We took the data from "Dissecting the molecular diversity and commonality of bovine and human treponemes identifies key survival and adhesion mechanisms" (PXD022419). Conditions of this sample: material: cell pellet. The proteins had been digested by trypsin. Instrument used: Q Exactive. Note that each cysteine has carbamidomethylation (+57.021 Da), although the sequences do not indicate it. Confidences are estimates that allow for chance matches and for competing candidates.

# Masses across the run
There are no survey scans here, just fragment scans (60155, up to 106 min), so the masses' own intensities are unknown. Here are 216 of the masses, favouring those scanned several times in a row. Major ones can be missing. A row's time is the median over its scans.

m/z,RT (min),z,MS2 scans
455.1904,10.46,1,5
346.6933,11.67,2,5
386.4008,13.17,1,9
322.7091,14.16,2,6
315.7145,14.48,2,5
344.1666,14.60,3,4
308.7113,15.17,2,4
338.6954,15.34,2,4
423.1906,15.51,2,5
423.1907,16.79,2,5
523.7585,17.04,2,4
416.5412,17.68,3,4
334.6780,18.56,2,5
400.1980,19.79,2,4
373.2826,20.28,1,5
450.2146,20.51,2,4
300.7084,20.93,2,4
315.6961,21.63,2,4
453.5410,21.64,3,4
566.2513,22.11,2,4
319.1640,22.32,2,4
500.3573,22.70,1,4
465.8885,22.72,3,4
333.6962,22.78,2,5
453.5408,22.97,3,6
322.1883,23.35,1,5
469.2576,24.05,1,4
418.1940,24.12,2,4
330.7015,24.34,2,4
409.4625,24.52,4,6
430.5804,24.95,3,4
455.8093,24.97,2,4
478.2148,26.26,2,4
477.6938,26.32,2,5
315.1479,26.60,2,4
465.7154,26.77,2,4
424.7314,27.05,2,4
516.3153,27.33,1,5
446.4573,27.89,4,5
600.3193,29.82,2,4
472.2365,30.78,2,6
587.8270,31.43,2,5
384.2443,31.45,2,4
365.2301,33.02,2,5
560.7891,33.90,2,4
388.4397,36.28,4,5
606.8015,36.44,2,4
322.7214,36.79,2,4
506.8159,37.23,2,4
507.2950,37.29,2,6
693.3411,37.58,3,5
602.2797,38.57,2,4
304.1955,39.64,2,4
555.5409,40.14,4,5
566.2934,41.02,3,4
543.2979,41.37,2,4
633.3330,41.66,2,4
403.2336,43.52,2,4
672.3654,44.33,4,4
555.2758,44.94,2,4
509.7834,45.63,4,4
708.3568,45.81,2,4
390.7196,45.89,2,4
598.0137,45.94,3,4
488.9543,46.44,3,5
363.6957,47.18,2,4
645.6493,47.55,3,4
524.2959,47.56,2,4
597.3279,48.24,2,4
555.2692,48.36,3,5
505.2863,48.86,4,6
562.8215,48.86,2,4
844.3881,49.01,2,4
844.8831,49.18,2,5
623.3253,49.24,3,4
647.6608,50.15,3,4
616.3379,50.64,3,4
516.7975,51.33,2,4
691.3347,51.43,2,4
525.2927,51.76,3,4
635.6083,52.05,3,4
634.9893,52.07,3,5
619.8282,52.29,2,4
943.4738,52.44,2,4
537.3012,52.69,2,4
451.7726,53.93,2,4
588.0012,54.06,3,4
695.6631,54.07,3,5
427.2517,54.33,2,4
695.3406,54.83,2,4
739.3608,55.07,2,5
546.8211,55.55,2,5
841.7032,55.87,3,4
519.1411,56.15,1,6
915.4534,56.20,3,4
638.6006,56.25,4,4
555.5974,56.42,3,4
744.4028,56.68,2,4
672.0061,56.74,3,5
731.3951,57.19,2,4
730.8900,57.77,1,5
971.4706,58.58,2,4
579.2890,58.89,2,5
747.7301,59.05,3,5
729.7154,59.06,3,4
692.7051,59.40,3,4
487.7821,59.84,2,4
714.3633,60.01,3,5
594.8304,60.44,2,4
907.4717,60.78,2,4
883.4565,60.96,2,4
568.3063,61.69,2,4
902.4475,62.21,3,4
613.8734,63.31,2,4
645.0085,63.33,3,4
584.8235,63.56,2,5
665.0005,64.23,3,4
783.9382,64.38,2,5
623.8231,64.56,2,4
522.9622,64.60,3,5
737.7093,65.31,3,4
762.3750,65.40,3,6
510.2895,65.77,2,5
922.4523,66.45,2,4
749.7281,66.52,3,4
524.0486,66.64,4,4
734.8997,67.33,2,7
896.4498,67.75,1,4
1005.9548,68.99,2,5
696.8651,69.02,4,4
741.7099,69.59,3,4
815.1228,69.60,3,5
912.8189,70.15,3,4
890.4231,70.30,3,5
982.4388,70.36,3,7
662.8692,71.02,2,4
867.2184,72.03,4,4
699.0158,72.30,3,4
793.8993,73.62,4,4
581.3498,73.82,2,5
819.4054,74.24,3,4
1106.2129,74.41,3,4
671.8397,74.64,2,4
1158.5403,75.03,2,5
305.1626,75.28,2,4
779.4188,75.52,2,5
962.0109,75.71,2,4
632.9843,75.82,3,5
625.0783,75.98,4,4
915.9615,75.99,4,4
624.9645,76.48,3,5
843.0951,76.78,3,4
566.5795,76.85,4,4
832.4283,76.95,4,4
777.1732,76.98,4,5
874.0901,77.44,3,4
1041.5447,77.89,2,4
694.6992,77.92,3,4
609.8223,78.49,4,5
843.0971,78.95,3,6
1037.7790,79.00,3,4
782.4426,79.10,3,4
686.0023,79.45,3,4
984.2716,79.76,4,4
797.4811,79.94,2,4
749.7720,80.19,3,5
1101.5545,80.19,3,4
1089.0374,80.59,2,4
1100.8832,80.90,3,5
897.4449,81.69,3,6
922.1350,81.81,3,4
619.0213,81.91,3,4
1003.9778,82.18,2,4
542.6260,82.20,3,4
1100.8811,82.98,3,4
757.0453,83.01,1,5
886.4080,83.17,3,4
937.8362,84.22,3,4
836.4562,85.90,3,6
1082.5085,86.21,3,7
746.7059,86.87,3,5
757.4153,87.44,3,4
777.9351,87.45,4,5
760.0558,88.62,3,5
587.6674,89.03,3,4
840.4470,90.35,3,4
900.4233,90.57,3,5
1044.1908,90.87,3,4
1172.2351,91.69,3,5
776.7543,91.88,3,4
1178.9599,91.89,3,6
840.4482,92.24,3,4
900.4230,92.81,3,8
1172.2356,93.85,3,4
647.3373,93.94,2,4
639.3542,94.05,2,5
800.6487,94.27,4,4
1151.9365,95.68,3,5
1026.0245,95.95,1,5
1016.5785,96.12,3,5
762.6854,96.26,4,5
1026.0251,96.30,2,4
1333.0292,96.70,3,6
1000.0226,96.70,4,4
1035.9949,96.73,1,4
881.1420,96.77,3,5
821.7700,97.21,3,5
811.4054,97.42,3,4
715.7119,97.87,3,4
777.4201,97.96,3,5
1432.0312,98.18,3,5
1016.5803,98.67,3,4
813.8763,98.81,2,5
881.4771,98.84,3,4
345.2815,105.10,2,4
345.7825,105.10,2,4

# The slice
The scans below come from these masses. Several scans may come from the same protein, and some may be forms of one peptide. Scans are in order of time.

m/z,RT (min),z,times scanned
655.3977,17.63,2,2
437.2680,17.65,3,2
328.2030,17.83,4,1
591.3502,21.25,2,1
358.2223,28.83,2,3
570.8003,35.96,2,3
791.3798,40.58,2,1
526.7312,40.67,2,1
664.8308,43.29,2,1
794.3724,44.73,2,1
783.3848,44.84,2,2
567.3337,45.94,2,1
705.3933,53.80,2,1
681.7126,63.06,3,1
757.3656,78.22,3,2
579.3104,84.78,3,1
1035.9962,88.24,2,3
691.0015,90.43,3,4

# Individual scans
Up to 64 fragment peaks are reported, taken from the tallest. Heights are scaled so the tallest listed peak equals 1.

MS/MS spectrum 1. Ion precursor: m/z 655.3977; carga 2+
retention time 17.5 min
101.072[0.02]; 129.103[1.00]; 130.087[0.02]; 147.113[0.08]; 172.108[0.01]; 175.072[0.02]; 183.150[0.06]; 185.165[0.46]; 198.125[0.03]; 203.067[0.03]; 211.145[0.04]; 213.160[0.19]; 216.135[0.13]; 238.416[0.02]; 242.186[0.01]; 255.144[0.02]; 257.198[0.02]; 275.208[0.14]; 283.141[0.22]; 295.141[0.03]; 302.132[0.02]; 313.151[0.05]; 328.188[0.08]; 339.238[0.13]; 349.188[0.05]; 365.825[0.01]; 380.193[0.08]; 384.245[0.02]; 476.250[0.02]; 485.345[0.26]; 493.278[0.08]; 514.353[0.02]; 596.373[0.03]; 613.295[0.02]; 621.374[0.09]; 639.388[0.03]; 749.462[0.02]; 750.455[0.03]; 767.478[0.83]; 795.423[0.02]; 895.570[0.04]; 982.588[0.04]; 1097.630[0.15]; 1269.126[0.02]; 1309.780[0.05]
Assigned peaks: 147.113 y1 +K, 275.208 y2 +K, 485.345 y4 +PI, 767.478 y7 +PGQ, 384.245 y7 2+, 895.570 y8 +K, 1097.630 y10 +DS, 213.160 b2 +LV, 328.188 b3 +D, 129.103 y1-H2O, 130.087 y1-NH3, 257.198 y2-H2O, 596.373 y5-NH3, 750.455 y7-NH3, 185.165 a2, 1309.780 precursor, 175.072 internal-DS-CO, 183.150 internal-PI-CO, 198.125 internal-SK-H2O, 203.067 internal-DS, 211.145 internal-PI, 216.135 internal-SK, 242.186 internal-IK, 283.141 internal-PGQ, 302.132 internal-VDS, 339.238 internal-PIK, 380.193 internal-PGQP, 493.278 internal-PGQPI, 621.374 internal-PGQPIK, 101.072 immonium Q
First choice: LVDSKPGQPIKK
Match confidence: confident, 99%
Source protein: VpsA (A0A191VM26, Treponema phagedenis)

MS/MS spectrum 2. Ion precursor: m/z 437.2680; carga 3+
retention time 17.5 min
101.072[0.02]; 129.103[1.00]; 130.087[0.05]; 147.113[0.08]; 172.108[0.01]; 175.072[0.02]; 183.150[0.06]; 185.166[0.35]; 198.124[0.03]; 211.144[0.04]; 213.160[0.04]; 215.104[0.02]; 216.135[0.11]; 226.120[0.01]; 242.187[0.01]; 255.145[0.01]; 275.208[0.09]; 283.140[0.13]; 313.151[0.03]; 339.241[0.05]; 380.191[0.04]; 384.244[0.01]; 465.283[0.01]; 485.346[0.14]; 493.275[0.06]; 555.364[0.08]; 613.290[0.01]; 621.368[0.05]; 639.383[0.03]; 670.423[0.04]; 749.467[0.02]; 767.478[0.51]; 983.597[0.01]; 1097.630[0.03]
Same neutral mass as scan 1, at another charge and at about the same time. Shared peaks include that scan's b2, y1, y2, y4, y7, y7 2+ and y10.
Assigned peaks: 147.113 y1 +K, 275.208 y2 +K, 485.346 y4 +PI, 670.423 y6 +GQ, 767.478 y7 +P, 384.244 y7 2+, 1097.630 y10 +DSK, 213.160 b2 +LV, 129.103 y1-H2O, 130.087 y1-NH3, 185.166 a2, 183.150 internal-PI-CO, 198.124 internal-QP-CO, 211.144 internal-PI, 215.104 internal-VD, 216.135 internal-SK, 226.120 internal-QP, 242.187 internal-IK, 283.140 internal-PGQ, 339.241 internal-PIK, 380.191 internal-PGQP, 493.275 internal-PGQPI, 101.072 immonium Q
First choice: LVDSKPGQPIKK
Match confidence: confident, 99%
Source protein: VpsA (A0A191VM26, Treponema phagedenis)

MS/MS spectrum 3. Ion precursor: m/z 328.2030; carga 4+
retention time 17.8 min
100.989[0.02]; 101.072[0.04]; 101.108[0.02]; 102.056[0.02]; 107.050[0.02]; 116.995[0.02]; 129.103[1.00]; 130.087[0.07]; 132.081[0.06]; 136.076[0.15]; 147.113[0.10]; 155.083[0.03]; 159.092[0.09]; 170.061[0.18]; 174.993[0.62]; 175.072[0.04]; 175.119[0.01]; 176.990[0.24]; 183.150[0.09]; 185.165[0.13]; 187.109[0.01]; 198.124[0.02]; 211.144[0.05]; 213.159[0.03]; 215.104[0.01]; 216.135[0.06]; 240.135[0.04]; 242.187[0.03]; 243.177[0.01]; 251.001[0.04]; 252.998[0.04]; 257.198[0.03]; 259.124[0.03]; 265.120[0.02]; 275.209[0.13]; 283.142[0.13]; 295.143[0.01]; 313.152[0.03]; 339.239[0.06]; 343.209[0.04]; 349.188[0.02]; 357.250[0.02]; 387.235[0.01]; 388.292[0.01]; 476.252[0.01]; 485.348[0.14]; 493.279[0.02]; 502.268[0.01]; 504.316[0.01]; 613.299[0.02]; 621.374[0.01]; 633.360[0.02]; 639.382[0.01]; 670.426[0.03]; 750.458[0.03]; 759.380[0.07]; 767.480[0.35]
Same neutral mass as scan 2, at another charge and at about the same time. The peaks in common include that scan's b2, y1, y2, y4, y6 and y7.
Assigned peaks: 147.113 y1 +K, 275.209 y2 +K, 388.292 y3 +I, 485.348 y4 +P, 243.177 y4 2+, 670.426 y6 +GQ, 767.480 y7 +P, 213.159 b2 +LV, 129.103 y1-H2O, 130.087 y1-NH3, 257.198 y2-H2O, 750.458 y7-NH3, 185.165 a2, 283.142 internal-PGQ, 339.239 internal-PIK, 493.279 internal-PGQPI, 621.374 internal-PGQPIK, 101.072 immonium Q, 101.108 immonium K
First choice: LVDSKPGQPIKK
Match confidence: confident, 99%
Source protein: VpsA (A0A191VM26, Treponema phagedenis)

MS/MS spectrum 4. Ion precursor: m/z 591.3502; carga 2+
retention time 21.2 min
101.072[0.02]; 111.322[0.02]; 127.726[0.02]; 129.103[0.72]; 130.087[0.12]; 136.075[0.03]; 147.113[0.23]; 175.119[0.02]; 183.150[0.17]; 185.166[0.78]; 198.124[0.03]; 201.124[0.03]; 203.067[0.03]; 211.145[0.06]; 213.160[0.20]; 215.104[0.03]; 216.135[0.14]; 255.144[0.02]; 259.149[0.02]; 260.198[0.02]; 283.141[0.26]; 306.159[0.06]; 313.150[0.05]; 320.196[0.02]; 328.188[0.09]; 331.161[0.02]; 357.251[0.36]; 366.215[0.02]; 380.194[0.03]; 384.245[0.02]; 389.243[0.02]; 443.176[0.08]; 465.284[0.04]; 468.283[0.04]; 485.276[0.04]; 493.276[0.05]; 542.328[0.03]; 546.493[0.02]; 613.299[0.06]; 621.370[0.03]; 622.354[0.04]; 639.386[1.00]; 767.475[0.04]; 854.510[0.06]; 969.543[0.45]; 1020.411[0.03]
Relative to scan 1, the neutral mass is about 128.10 Da lighter. Shared peaks include scan 1's b2, b3 and y1. Shifted by that mass, divided by the ion's charge: that scan's y4 to 357.251 (y3 here), y7 to 639.386 (y6 here), y7 2+ to 320.196 (y6 2+ here), y8 to 767.475 (y7 here), y10 to 969.543 (y9 here).
Assigned peaks: 147.113 y1 +K, 260.198 y2 +I, 357.251 y3 +P, 542.328 y5 +GQ, 639.386 y6 +P, 320.196 y6 2+, 767.475 y7 +K, 384.245 y7 2+, 854.510 y8 +S, 969.543 y9 +D, 485.276 y9 2+, 213.160 b2 +LV, 328.188 b3 +D, 129.103 y1-H2O, 130.087 y1-NH3, 468.283 y4-NH3, 622.354 b6-H2O, 185.166 a2, 183.150 internal-PI-CO, 198.124 internal-SK-H2O, 203.067 internal-DS, 211.145 internal-PI, 215.104 internal-VD, 216.135 internal-SK, 283.141 internal-PGQ, 313.150 internal-DSK-H2O, 331.161 internal-DSK, 380.194 internal-PGQP, 493.276 internal-PGQPI, 101.072 immonium Q
First choice: LVDSKPGQPIK
Match confidence: confident, 99%
Source protein: VpsA (A0A191VM26, Treponema phagedenis)

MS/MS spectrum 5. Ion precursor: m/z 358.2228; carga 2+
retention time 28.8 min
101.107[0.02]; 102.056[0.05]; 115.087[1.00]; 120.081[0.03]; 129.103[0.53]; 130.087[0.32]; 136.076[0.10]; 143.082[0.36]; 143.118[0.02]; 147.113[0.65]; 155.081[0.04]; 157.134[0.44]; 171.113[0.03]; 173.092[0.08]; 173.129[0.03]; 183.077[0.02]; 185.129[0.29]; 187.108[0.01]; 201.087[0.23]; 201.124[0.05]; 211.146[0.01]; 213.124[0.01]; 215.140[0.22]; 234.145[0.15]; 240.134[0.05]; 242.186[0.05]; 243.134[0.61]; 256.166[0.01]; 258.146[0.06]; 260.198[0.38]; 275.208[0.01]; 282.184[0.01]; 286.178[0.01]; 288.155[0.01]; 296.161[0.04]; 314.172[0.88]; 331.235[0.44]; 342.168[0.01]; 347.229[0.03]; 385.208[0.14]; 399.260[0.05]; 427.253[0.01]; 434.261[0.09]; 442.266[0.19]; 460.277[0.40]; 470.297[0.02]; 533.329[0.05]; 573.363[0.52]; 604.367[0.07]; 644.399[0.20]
Assigned peaks: 147.113 y1 +K, 260.198 y2 +L, 331.235 y3 +A, 460.277 y4 +E, 573.363 y5 +L, 644.399 y6 +A, 143.082 b2 +AA, 256.166 b3 +L, 385.208 b4 +E, 129.103 y1-H2O, 130.087 y1-NH3, 242.186 y2-H2O, 442.266 y4-H2O, 115.087 a2, 157.134 internal-AL-CO, 173.092 internal-EA-CO, 183.077 internal-EA-H2O, 185.129 internal-AL, 201.087 internal-EA, 215.140 internal-LE-CO, 243.134 internal-LE, 296.161 internal-ALE-H2O, 314.172 internal-ALE, 427.253 internal-LEAL, 101.107 immonium K, 102.056 immonium E
First choice: AALEALK
Match confidence: confident, 99%
Source protein: VpsA (A0A191VM26, Treponema phagedenis)

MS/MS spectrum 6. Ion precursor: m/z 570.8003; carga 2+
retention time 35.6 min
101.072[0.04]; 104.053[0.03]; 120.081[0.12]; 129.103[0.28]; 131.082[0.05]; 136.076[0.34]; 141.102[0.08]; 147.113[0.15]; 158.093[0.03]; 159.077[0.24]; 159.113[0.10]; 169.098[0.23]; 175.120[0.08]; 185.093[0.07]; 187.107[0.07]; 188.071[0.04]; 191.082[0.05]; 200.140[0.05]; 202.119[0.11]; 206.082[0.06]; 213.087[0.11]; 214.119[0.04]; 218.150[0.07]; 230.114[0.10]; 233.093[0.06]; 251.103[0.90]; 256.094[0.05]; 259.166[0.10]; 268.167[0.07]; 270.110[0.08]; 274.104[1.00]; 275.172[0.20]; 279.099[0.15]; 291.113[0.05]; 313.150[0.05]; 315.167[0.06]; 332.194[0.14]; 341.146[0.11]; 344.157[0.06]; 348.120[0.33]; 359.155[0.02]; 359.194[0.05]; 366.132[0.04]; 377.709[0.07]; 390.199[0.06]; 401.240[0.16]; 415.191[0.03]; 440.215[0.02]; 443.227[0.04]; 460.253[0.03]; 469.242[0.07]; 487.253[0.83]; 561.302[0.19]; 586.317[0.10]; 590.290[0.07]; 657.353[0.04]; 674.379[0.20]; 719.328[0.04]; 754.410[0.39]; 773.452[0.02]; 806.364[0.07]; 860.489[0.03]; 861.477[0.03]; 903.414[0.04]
Assigned peaks: 147.113 y1 +K, 218.150 y2 +A, 275.172 y3 +G, 390.199 y4 +D, 487.253 y5 +P, 586.317 y6 +V, 657.353 y7 +A, 754.410 y8 +P, 377.709 y8 2+, 159.077 b2 +TG, 274.104 b3 +D, 129.103 y1-H2O, 200.140 y2-H2O, 469.242 y5-H2O, 256.094 b3-H2O, 131.082 a2, 268.167 internal-PAV, 270.110 internal-PDG, 341.146 internal-PDGA
First choice: TGDIPAVPDGAK
Match confidence: confident, 99%
Source protein: VpsA (A0A191VM26, Treponema phagedenis)

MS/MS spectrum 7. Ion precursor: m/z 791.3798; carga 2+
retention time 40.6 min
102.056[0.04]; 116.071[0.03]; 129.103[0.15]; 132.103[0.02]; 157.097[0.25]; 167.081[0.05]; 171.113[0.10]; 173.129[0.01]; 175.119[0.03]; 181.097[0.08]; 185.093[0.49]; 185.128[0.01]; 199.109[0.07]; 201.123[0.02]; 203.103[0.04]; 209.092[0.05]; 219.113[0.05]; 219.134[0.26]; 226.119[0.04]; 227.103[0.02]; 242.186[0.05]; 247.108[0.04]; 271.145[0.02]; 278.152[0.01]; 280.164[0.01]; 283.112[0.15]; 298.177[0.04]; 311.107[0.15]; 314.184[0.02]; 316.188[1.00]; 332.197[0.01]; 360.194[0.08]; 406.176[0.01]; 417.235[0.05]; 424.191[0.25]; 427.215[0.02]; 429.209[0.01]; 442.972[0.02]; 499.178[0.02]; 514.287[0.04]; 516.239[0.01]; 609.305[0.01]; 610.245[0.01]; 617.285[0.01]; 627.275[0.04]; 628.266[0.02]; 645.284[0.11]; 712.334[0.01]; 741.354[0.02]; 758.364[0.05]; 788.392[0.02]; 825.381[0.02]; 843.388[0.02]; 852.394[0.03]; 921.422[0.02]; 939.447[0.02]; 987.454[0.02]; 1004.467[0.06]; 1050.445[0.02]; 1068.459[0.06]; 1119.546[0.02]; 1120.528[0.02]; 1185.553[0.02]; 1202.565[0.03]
Assigned peaks: 132.103 y1 +L, 219.134 y2 +S, 316.188 y3 +P, 417.235 y4 +T, 514.287 y5 +P, 311.107 b2 +M(+15.99)Y, 424.191 b3 +L, 609.305 b5 +KG, 852.394 b7 +QD, 1068.459 b9 +SE, 201.123 y2-H2O, 298.177 y3-H2O, 247.108 b2-CH4SO, 360.194 b3-CH4SO, 406.176 b3-H2O, 788.392 b7-CH4SO, 921.422 b8-H2O, 1004.467 b9-CH4SO, 1202.565 b11-CH4SO, 283.112 a2, 157.097 internal-PS-CO, 167.081 internal-PS-H2O, 171.113 internal-PT-CO, 181.097 internal-PT-H2O, 185.093 internal-PS, 199.109 internal-PT, 209.092 internal-EP-H2O, 227.103 internal-EP, 242.186 internal-LK, 314.184 internal-KGQ, 429.209 internal-KGQD, 102.056 immonium E
First choice: M(+15.99)YLKGQDSEPTPSL
Match confidence: confident, 99%
Source protein: VpsA (A0A191VM26, Treponema phagedenis)

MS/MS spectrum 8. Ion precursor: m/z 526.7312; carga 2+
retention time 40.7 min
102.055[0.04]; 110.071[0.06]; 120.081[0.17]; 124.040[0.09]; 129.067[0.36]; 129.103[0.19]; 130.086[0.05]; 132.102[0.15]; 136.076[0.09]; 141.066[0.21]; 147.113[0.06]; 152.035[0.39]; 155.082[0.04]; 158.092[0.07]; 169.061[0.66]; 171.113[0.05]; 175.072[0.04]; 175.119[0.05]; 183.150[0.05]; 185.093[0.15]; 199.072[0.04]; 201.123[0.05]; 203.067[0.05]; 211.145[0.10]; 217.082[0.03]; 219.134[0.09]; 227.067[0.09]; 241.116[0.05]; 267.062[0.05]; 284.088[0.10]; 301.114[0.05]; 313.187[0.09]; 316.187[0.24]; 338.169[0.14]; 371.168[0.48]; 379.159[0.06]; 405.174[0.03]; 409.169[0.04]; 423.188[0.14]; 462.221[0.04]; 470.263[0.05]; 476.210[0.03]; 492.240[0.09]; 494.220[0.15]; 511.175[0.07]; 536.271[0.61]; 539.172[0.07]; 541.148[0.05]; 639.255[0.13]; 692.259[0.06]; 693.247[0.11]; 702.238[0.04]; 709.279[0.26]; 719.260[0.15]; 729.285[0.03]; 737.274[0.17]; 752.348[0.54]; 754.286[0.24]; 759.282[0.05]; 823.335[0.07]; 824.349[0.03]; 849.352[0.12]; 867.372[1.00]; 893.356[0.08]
Relative to scan 7, this peptide measures about 529.30 Da lighter. Recurring here: that scan's y1, y2 and y3. Shifted by that mass: scan 7's b9 to 539.172 (b5 here).
Assigned peaks: 132.102 y1 +L, 219.134 y2 +S, 316.187 y3 +P, 752.348 y7, 867.372 y8 +D, 301.114 b3 +GQD, 539.172 b5 +SE(+21.98), 737.274 b7 +PT, 201.123 y2-H2O, 169.061 b2-NH3, 284.088 b3-NH3, 719.260 b7-H2O, 158.092 a2, 511.175 a5, 709.279 a7
First choice: GQDSEPTPSL plus a sodium ion in place of a proton (+21.982 Da), site not determined
Match confidence: probable, 90%
Source protein: VpsA (A0A191VM26, Treponema phagedenis)

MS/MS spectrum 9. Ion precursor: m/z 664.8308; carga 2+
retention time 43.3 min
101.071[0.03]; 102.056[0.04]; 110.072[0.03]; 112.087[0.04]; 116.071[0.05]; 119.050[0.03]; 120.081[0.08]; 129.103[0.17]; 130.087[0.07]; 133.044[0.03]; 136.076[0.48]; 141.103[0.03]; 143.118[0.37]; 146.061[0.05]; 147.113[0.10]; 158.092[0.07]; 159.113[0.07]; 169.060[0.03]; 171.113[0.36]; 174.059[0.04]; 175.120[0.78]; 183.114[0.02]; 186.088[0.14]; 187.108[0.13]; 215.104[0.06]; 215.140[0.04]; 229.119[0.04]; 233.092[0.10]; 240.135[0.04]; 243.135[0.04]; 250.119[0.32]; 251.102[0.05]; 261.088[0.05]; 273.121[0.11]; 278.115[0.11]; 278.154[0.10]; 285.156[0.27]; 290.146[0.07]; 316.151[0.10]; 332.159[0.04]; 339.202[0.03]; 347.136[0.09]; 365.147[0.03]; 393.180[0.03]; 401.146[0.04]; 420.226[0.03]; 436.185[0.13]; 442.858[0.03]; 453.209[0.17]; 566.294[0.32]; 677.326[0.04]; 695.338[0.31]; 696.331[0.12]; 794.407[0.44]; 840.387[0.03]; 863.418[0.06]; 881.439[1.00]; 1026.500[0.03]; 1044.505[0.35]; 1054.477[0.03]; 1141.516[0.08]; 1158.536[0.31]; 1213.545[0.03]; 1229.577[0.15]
Assigned peaks: 175.120 y1 +R, 290.146 y2 +D, 453.209 y3 +Y, 566.294 y4 +I, 695.338 y5 +E, 794.407 y6 +V, 881.439 y7 +S, 1044.505 y8 +Y, 1158.536 y9 +N, 1229.577 y10 +A, 171.113 b2 +VA, 285.156 b3 +N, 158.092 y1-NH3, 273.121 y2-NH3, 436.185 y3-NH3, 677.326 y5-H2O, 1026.500 y8-H2O, 1141.516 y9-NH3, 143.118 a2, 159.113 internal-SV-CO, 186.088 internal-AN, 187.108 internal-SV, 215.140 internal-EI-CO, 229.119 internal-VE, 233.092 internal-YS-H2O, 243.135 internal-EI, 250.119 internal-NY-CO, 251.102 internal-YS, 278.115 internal-NY, 316.151 internal-SVE, 347.136 internal-NYS-H2O, 365.147 internal-NYS, 102.056 immonium E, 112.087 immonium R-NH3, 136.076 immonium Y
First choice: VANYSVEIYDR
Match confidence: confident, 99%
Source protein: HD domain protein (TPHV1_80075, A0A0B7H099, Treponema phagedenis)

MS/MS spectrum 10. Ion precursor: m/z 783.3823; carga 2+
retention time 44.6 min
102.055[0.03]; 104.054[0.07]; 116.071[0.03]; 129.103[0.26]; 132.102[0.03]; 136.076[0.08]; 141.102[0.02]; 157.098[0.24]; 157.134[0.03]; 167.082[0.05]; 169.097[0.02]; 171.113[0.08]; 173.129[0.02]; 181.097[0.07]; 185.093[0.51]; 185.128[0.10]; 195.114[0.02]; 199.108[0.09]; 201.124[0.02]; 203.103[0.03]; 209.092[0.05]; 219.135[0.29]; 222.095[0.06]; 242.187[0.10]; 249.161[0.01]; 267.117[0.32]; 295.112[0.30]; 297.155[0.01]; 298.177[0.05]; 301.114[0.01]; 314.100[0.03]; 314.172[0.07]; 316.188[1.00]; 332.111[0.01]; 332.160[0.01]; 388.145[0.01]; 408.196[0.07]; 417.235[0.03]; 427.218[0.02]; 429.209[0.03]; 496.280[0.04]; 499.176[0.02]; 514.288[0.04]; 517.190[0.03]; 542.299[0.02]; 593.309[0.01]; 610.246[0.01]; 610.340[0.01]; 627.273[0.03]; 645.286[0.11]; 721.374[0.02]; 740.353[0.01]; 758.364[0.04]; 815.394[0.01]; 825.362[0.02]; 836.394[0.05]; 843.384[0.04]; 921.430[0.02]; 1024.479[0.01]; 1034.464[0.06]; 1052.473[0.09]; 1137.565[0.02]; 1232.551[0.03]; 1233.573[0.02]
Relative to scan 7, the neutral mass is about 16.00 Da lighter. The peaks in common include that scan's y1, y2, y3, y4 and y5. Shifted by that mass: that scan's b2 to 295.112, b3 to 408.196, b5 to 593.309, b7 to 836.394, b9 to 1052.473.
Assigned peaks: 132.102 y1 +L, 219.135 y2 +S, 316.188 y3 +P, 417.235 y4 +T, 514.288 y5 +P, 295.112 b2 +MY, 408.196 b3 +L, 593.309 b5 +KG, 721.374 b6 +Q, 836.394 b7 +D, 1052.473 b9 +SE, 201.124 y2-H2O, 298.177 y3-H2O, 496.280 y5-H2O, 1034.464 b9-H2O, 267.117 a2, 1024.479 a9, 157.098 internal-PS-CO, 167.082 internal-PS-H2O, 171.113 internal-PT-CO, 181.097 internal-PT-H2O, 185.093 internal-PS, 199.108 internal-PT, 242.187 internal-LK, 301.114 internal-GQD, 314.100 internal-DSE-H2O, 332.111 internal-DSE, 388.145 internal-GQDS, 429.209 internal-KGQD, 102.055 immonium E, 104.054 immonium M, 136.076 immonium Y
First choice: MYLKGQDSEPTPSL
Match confidence: confident, 99%
Source protein: VpsA (A0A191VM26, Treponema phagedenis)

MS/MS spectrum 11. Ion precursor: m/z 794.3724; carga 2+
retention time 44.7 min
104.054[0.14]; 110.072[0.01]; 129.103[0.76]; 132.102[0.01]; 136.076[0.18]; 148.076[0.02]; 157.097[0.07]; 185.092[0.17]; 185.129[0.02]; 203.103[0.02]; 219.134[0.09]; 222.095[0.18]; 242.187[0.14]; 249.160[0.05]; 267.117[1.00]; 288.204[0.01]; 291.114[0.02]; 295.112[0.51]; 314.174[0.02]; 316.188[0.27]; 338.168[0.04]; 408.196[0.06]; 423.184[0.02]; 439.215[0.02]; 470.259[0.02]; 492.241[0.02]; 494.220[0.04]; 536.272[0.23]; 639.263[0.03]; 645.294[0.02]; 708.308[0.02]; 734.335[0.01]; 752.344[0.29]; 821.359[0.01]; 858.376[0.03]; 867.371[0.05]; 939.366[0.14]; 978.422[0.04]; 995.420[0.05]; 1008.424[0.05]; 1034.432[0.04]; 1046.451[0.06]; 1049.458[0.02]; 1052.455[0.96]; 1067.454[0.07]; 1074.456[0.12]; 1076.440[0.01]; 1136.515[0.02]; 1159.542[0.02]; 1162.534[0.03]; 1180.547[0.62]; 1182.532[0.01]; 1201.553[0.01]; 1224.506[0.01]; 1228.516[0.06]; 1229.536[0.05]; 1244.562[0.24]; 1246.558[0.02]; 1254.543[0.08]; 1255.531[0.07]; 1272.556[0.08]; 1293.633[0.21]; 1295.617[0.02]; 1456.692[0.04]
Relative to scan 10, this peptide measures about 21.98 Da heavier. Recurring here: scan 10's b2, b3, y1, y2 and y3. Shifted by that mass: scan 10's b9 to 1074.456.
Assigned peaks: 132.102 y1 +L, 219.134 y2 +S, 316.188 y3 +P, 752.344 y7, 867.371 y8 +D, 1052.455 y10 +GQ, 1180.547 y11 +K, 1293.633 y12 +L, 1456.692 y13 +Y, 295.112 b2 +MY, 408.196 b3 +L, 1074.456 b9, 1272.556 b11 +PT, 734.335 y7-H2O, 1034.432 y10-H2O, 1162.534 y11-H2O, 1254.543 b11-H2O, 1255.531 b11-NH3, 267.117 a2, 1244.562 a11, 157.097 internal-PS-CO, 185.092 internal-PS, 242.187 internal-LK, 104.054 immonium M, 136.076 immonium Y
First choice: MYLKGQDSEPTPSL, carrying a sodium ion in place of a proton (+21.982 Da) at an undetermined site
Match confidence: probable, 90%
Source protein: VpsA (A0A191VM26, Treponema phagedenis)

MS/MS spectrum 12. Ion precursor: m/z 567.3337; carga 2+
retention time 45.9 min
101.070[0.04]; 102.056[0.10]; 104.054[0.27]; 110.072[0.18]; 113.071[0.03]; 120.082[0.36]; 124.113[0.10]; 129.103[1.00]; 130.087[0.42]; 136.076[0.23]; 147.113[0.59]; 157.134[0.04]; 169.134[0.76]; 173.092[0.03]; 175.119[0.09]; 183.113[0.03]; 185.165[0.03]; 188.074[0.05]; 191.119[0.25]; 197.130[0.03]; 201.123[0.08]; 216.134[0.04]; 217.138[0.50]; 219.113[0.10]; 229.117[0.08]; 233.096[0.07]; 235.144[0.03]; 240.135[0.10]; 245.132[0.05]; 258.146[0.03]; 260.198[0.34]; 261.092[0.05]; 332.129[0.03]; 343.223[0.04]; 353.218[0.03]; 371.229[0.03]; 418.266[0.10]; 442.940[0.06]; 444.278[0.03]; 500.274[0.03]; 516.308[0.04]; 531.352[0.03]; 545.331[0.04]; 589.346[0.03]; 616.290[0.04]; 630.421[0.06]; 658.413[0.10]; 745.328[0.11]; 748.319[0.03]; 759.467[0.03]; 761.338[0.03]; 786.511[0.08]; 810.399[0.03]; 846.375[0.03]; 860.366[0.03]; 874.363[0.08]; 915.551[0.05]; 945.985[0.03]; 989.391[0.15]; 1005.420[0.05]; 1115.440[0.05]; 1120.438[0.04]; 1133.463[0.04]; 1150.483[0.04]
Assigned peaks: 147.113 y1 +K, 260.198 y2 +L, 545.331 y5 +GLD, 658.413 y6 +L, 786.511 y7 +K, 915.551 y8 +E, 219.113 b2 +AF, 129.103 y1-H2O, 130.087 y1-NH3, 191.119 a2, 353.218 internal-EKL-H2O, 371.229 internal-EKL, 102.056 immonium E, 120.082 immonium F
First choice: AFEKLGLDLK
Match confidence: confident, 99%
Source protein: VpsA (A0A191VM26, Treponema phagedenis)

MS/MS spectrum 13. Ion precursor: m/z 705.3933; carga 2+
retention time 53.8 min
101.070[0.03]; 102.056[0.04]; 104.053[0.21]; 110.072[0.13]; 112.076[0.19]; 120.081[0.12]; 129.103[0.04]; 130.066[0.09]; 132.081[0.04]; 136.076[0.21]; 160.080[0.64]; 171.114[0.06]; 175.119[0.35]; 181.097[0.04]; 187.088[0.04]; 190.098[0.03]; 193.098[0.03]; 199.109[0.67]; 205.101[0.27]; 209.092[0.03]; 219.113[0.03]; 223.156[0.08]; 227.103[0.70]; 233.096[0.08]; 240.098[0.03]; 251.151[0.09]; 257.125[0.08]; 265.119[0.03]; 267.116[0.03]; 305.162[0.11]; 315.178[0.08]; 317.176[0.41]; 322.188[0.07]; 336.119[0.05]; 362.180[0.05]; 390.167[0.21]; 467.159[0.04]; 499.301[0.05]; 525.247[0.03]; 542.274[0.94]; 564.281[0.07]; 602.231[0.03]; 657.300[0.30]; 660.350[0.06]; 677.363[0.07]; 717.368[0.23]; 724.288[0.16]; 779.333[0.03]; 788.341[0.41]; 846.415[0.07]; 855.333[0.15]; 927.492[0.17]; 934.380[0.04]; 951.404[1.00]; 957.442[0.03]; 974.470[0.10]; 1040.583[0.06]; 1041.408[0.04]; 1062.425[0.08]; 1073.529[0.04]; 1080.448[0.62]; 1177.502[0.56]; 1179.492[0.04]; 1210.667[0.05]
Assigned peaks: 175.119 y1 +R, 499.301 y5, 927.492 y9, 1040.583 y10 +I, 257.125 b3 +AQG, 240.098 b3-NH3, 101.070 immonium Q, 102.056 immonium E
First choice: AQGLIGEEIPLGGR
Match confidence: probable, 90%
Source protein: HD domain protein (TPHV1_80075, A0A0B7H099, Treponema phagedenis)
Probably mixed in: MTPEYMDGYFR [z=2] - 233.096 b2, 322.188 y2, 542.274 y4, 657.300 y5, 788.341 y6, 951.404 y7, 1080.448 y8, 1177.502 y9

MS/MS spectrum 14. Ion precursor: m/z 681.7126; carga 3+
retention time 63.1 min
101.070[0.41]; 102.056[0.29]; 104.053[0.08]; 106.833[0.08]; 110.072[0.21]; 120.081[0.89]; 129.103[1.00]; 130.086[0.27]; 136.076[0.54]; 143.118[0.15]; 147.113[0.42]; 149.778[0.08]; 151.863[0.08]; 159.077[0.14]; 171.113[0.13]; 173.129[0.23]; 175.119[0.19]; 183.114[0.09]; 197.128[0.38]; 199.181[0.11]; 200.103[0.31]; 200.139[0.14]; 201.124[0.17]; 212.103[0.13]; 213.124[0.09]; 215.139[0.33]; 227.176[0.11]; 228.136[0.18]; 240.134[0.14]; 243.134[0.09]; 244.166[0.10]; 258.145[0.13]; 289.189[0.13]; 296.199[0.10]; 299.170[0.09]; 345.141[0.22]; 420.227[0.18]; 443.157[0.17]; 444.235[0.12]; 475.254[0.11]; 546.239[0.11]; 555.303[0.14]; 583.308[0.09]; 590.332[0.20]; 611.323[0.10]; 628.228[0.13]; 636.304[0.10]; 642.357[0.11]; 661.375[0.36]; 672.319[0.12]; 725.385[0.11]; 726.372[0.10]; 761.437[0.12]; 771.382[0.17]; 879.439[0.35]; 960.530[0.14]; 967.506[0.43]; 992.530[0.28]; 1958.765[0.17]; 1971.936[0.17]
Assigned peaks: 147.113 y1 +K, 289.189 y3 +AA, 420.227 y4 +M, 590.332 y6 +GI, 661.375 y7 +A, 243.134 b2 +EI, 672.319 b6, 771.382 b7 +V, 129.103 y1-H2O, 130.086 y1-NH3, 200.139 y2-H2O, 201.124 y2-NH3, 967.506 b9-H2O, 102.056 a1, 215.139 a2, 228.136 internal-VAG, 299.170 internal-VAQ, 101.070 immonium Q, 104.053 immonium M
First choice: EIEKGDVLTVAQVAGIMAAK
Match confidence: probable, 90%
Source protein: Cyclic pyranopterin monophosphate synthase (moaC, A0A0B7GW09, Treponema phagedenis)

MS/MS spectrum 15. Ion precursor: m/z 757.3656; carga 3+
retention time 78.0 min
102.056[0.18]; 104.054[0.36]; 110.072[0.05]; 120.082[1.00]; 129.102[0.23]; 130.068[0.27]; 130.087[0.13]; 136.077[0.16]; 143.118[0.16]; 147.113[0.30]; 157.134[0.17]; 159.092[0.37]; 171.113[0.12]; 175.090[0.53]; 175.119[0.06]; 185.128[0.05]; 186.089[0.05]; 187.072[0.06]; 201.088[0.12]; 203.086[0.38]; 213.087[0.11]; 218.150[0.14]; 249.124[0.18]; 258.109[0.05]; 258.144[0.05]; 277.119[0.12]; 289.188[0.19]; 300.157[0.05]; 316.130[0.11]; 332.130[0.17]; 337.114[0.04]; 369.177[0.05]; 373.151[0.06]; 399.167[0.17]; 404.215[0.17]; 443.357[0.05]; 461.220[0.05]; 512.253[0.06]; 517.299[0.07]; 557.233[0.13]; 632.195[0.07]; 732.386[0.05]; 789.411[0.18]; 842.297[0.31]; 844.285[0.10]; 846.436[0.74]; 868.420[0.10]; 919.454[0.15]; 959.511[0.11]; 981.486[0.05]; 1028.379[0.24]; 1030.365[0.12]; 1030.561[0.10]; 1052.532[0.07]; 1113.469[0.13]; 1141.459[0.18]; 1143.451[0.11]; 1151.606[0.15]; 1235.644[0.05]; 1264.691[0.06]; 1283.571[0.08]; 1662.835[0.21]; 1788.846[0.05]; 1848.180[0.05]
Assigned peaks: none
First choice: unassigned

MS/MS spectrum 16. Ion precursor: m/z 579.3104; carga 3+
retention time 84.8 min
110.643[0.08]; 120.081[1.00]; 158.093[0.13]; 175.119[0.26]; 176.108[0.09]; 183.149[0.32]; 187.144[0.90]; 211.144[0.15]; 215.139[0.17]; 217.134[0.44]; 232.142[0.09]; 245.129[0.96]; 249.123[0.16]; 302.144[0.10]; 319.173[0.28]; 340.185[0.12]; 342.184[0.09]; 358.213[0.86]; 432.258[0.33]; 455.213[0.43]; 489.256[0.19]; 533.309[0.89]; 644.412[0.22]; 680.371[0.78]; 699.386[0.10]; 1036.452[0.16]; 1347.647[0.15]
Assigned peaks: none
First choice: no reliable match

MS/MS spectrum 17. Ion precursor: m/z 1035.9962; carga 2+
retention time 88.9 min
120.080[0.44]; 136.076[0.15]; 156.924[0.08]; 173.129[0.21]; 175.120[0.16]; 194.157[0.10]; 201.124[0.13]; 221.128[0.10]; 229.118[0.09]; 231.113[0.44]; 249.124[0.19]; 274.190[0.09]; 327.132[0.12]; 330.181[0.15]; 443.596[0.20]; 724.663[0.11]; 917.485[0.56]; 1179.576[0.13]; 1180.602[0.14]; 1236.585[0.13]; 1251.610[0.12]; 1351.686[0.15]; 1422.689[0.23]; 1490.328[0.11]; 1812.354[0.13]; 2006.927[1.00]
Assigned peaks: 175.120 y1 +R, 274.190 y2 +V, 917.485 y7, 1179.576 y9 +FD, 1351.686 y11 +TA, 1422.689 y12 +A, 249.124 b2 +FT, 231.113 b2-H2O, 330.181 b3-H2O, 221.128 a2, 173.129 internal-TV-CO, 201.124 internal-TV, 229.118 internal-VE, 120.080 immonium F, 136.076 immonium Y
First choice: FTVEGDATAFDYFVAYVR
Match confidence: probable, 90%
Source protein: VpsA (A0A191VM26, Treponema phagedenis)

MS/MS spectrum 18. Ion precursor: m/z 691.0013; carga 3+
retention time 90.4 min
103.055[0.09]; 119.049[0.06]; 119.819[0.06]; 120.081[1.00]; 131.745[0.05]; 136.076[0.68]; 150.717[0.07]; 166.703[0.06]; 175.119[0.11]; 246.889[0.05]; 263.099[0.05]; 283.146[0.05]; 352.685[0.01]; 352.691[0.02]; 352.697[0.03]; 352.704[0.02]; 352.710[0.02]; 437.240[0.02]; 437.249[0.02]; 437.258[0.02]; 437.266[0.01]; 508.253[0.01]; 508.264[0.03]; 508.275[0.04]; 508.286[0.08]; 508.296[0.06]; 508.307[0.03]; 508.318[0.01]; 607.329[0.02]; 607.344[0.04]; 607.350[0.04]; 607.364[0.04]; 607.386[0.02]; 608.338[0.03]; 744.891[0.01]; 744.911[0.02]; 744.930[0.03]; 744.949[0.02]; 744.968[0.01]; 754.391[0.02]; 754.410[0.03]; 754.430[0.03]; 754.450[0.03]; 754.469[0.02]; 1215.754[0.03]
Assigned peaks: 175.119 y1 +R, 437.249 y3 +YV, 508.286 y4 +A, 607.350 y5 +V, 754.430 y6 +F, 508.253 y8-NH3 2+, 120.081 immonium F, 136.076 immonium Y
First choice: FTVEGDATAFDYFVAYVR
Match confidence: probable, 90%
Source protein: VpsA (A0A191VM26, Treponema phagedenis)

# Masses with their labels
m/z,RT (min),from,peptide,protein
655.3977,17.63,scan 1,LVDSKPGQPIKK,VpsA (A0A191VM26)
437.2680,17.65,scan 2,LVDSKPGQPIKK,VpsA (A0A191VM26)
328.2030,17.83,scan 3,LVDSKPGQPIKK,VpsA (A0A191VM26)
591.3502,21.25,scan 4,LVDSKPGQPIK,VpsA (A0A191VM26)
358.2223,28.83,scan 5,AALEALK,VpsA (A0A191VM26)
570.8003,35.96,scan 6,TGDIPAVPDGAK,VpsA (A0A191VM26)
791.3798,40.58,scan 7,M(+15.99)YLKGQDSEPTPSL,VpsA (A0A191VM26)
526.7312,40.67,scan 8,GQDSEPTPSL with a sodium ion in place of a proton (+21.982 Da); the site is not settled,VpsA (A0A191VM26)
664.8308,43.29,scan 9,VANYSVEIYDR,HD domain protein (A0A0B7H099)
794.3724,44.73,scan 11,MYLKGQDSEPTPSL with a sodium ion in place of a proton (+21.982 Da); the site is not settled,VpsA (A0A191VM26)
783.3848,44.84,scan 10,MYLKGQDSEPTPSL,VpsA (A0A191VM26)
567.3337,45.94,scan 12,AFEKLGLDLK,VpsA (A0A191VM26)
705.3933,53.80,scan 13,AQGLIGEEIPLGGR,HD domain protein (A0A0B7H099)
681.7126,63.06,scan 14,EIEKGDVLTVAQVAGIMAAK,moaC
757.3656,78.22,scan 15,unknown,-
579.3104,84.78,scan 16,unknown,-
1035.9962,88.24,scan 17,FTVEGDATAFDYFVAYVR,VpsA (A0A191VM26)
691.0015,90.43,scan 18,FTVEGDATAFDYFVAYVR,VpsA (A0A191VM26)

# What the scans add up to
- Scans 1, 2, 3, 4, 5, 6, 7, 8, 10, 11, 12, 17 and 18: 8 peptides of VpsA (A0A191VM26, Treponema phagedenis). These scans cover residues 133-173 and 184-215 of its 215 residues.
- Scans 9 and 13: 2 peptides of HD domain protein (TPHV1_80075, A0A0B7H099, Treponema phagedenis). These scans cover residues 220-230 and 341-354 of its 418 residues.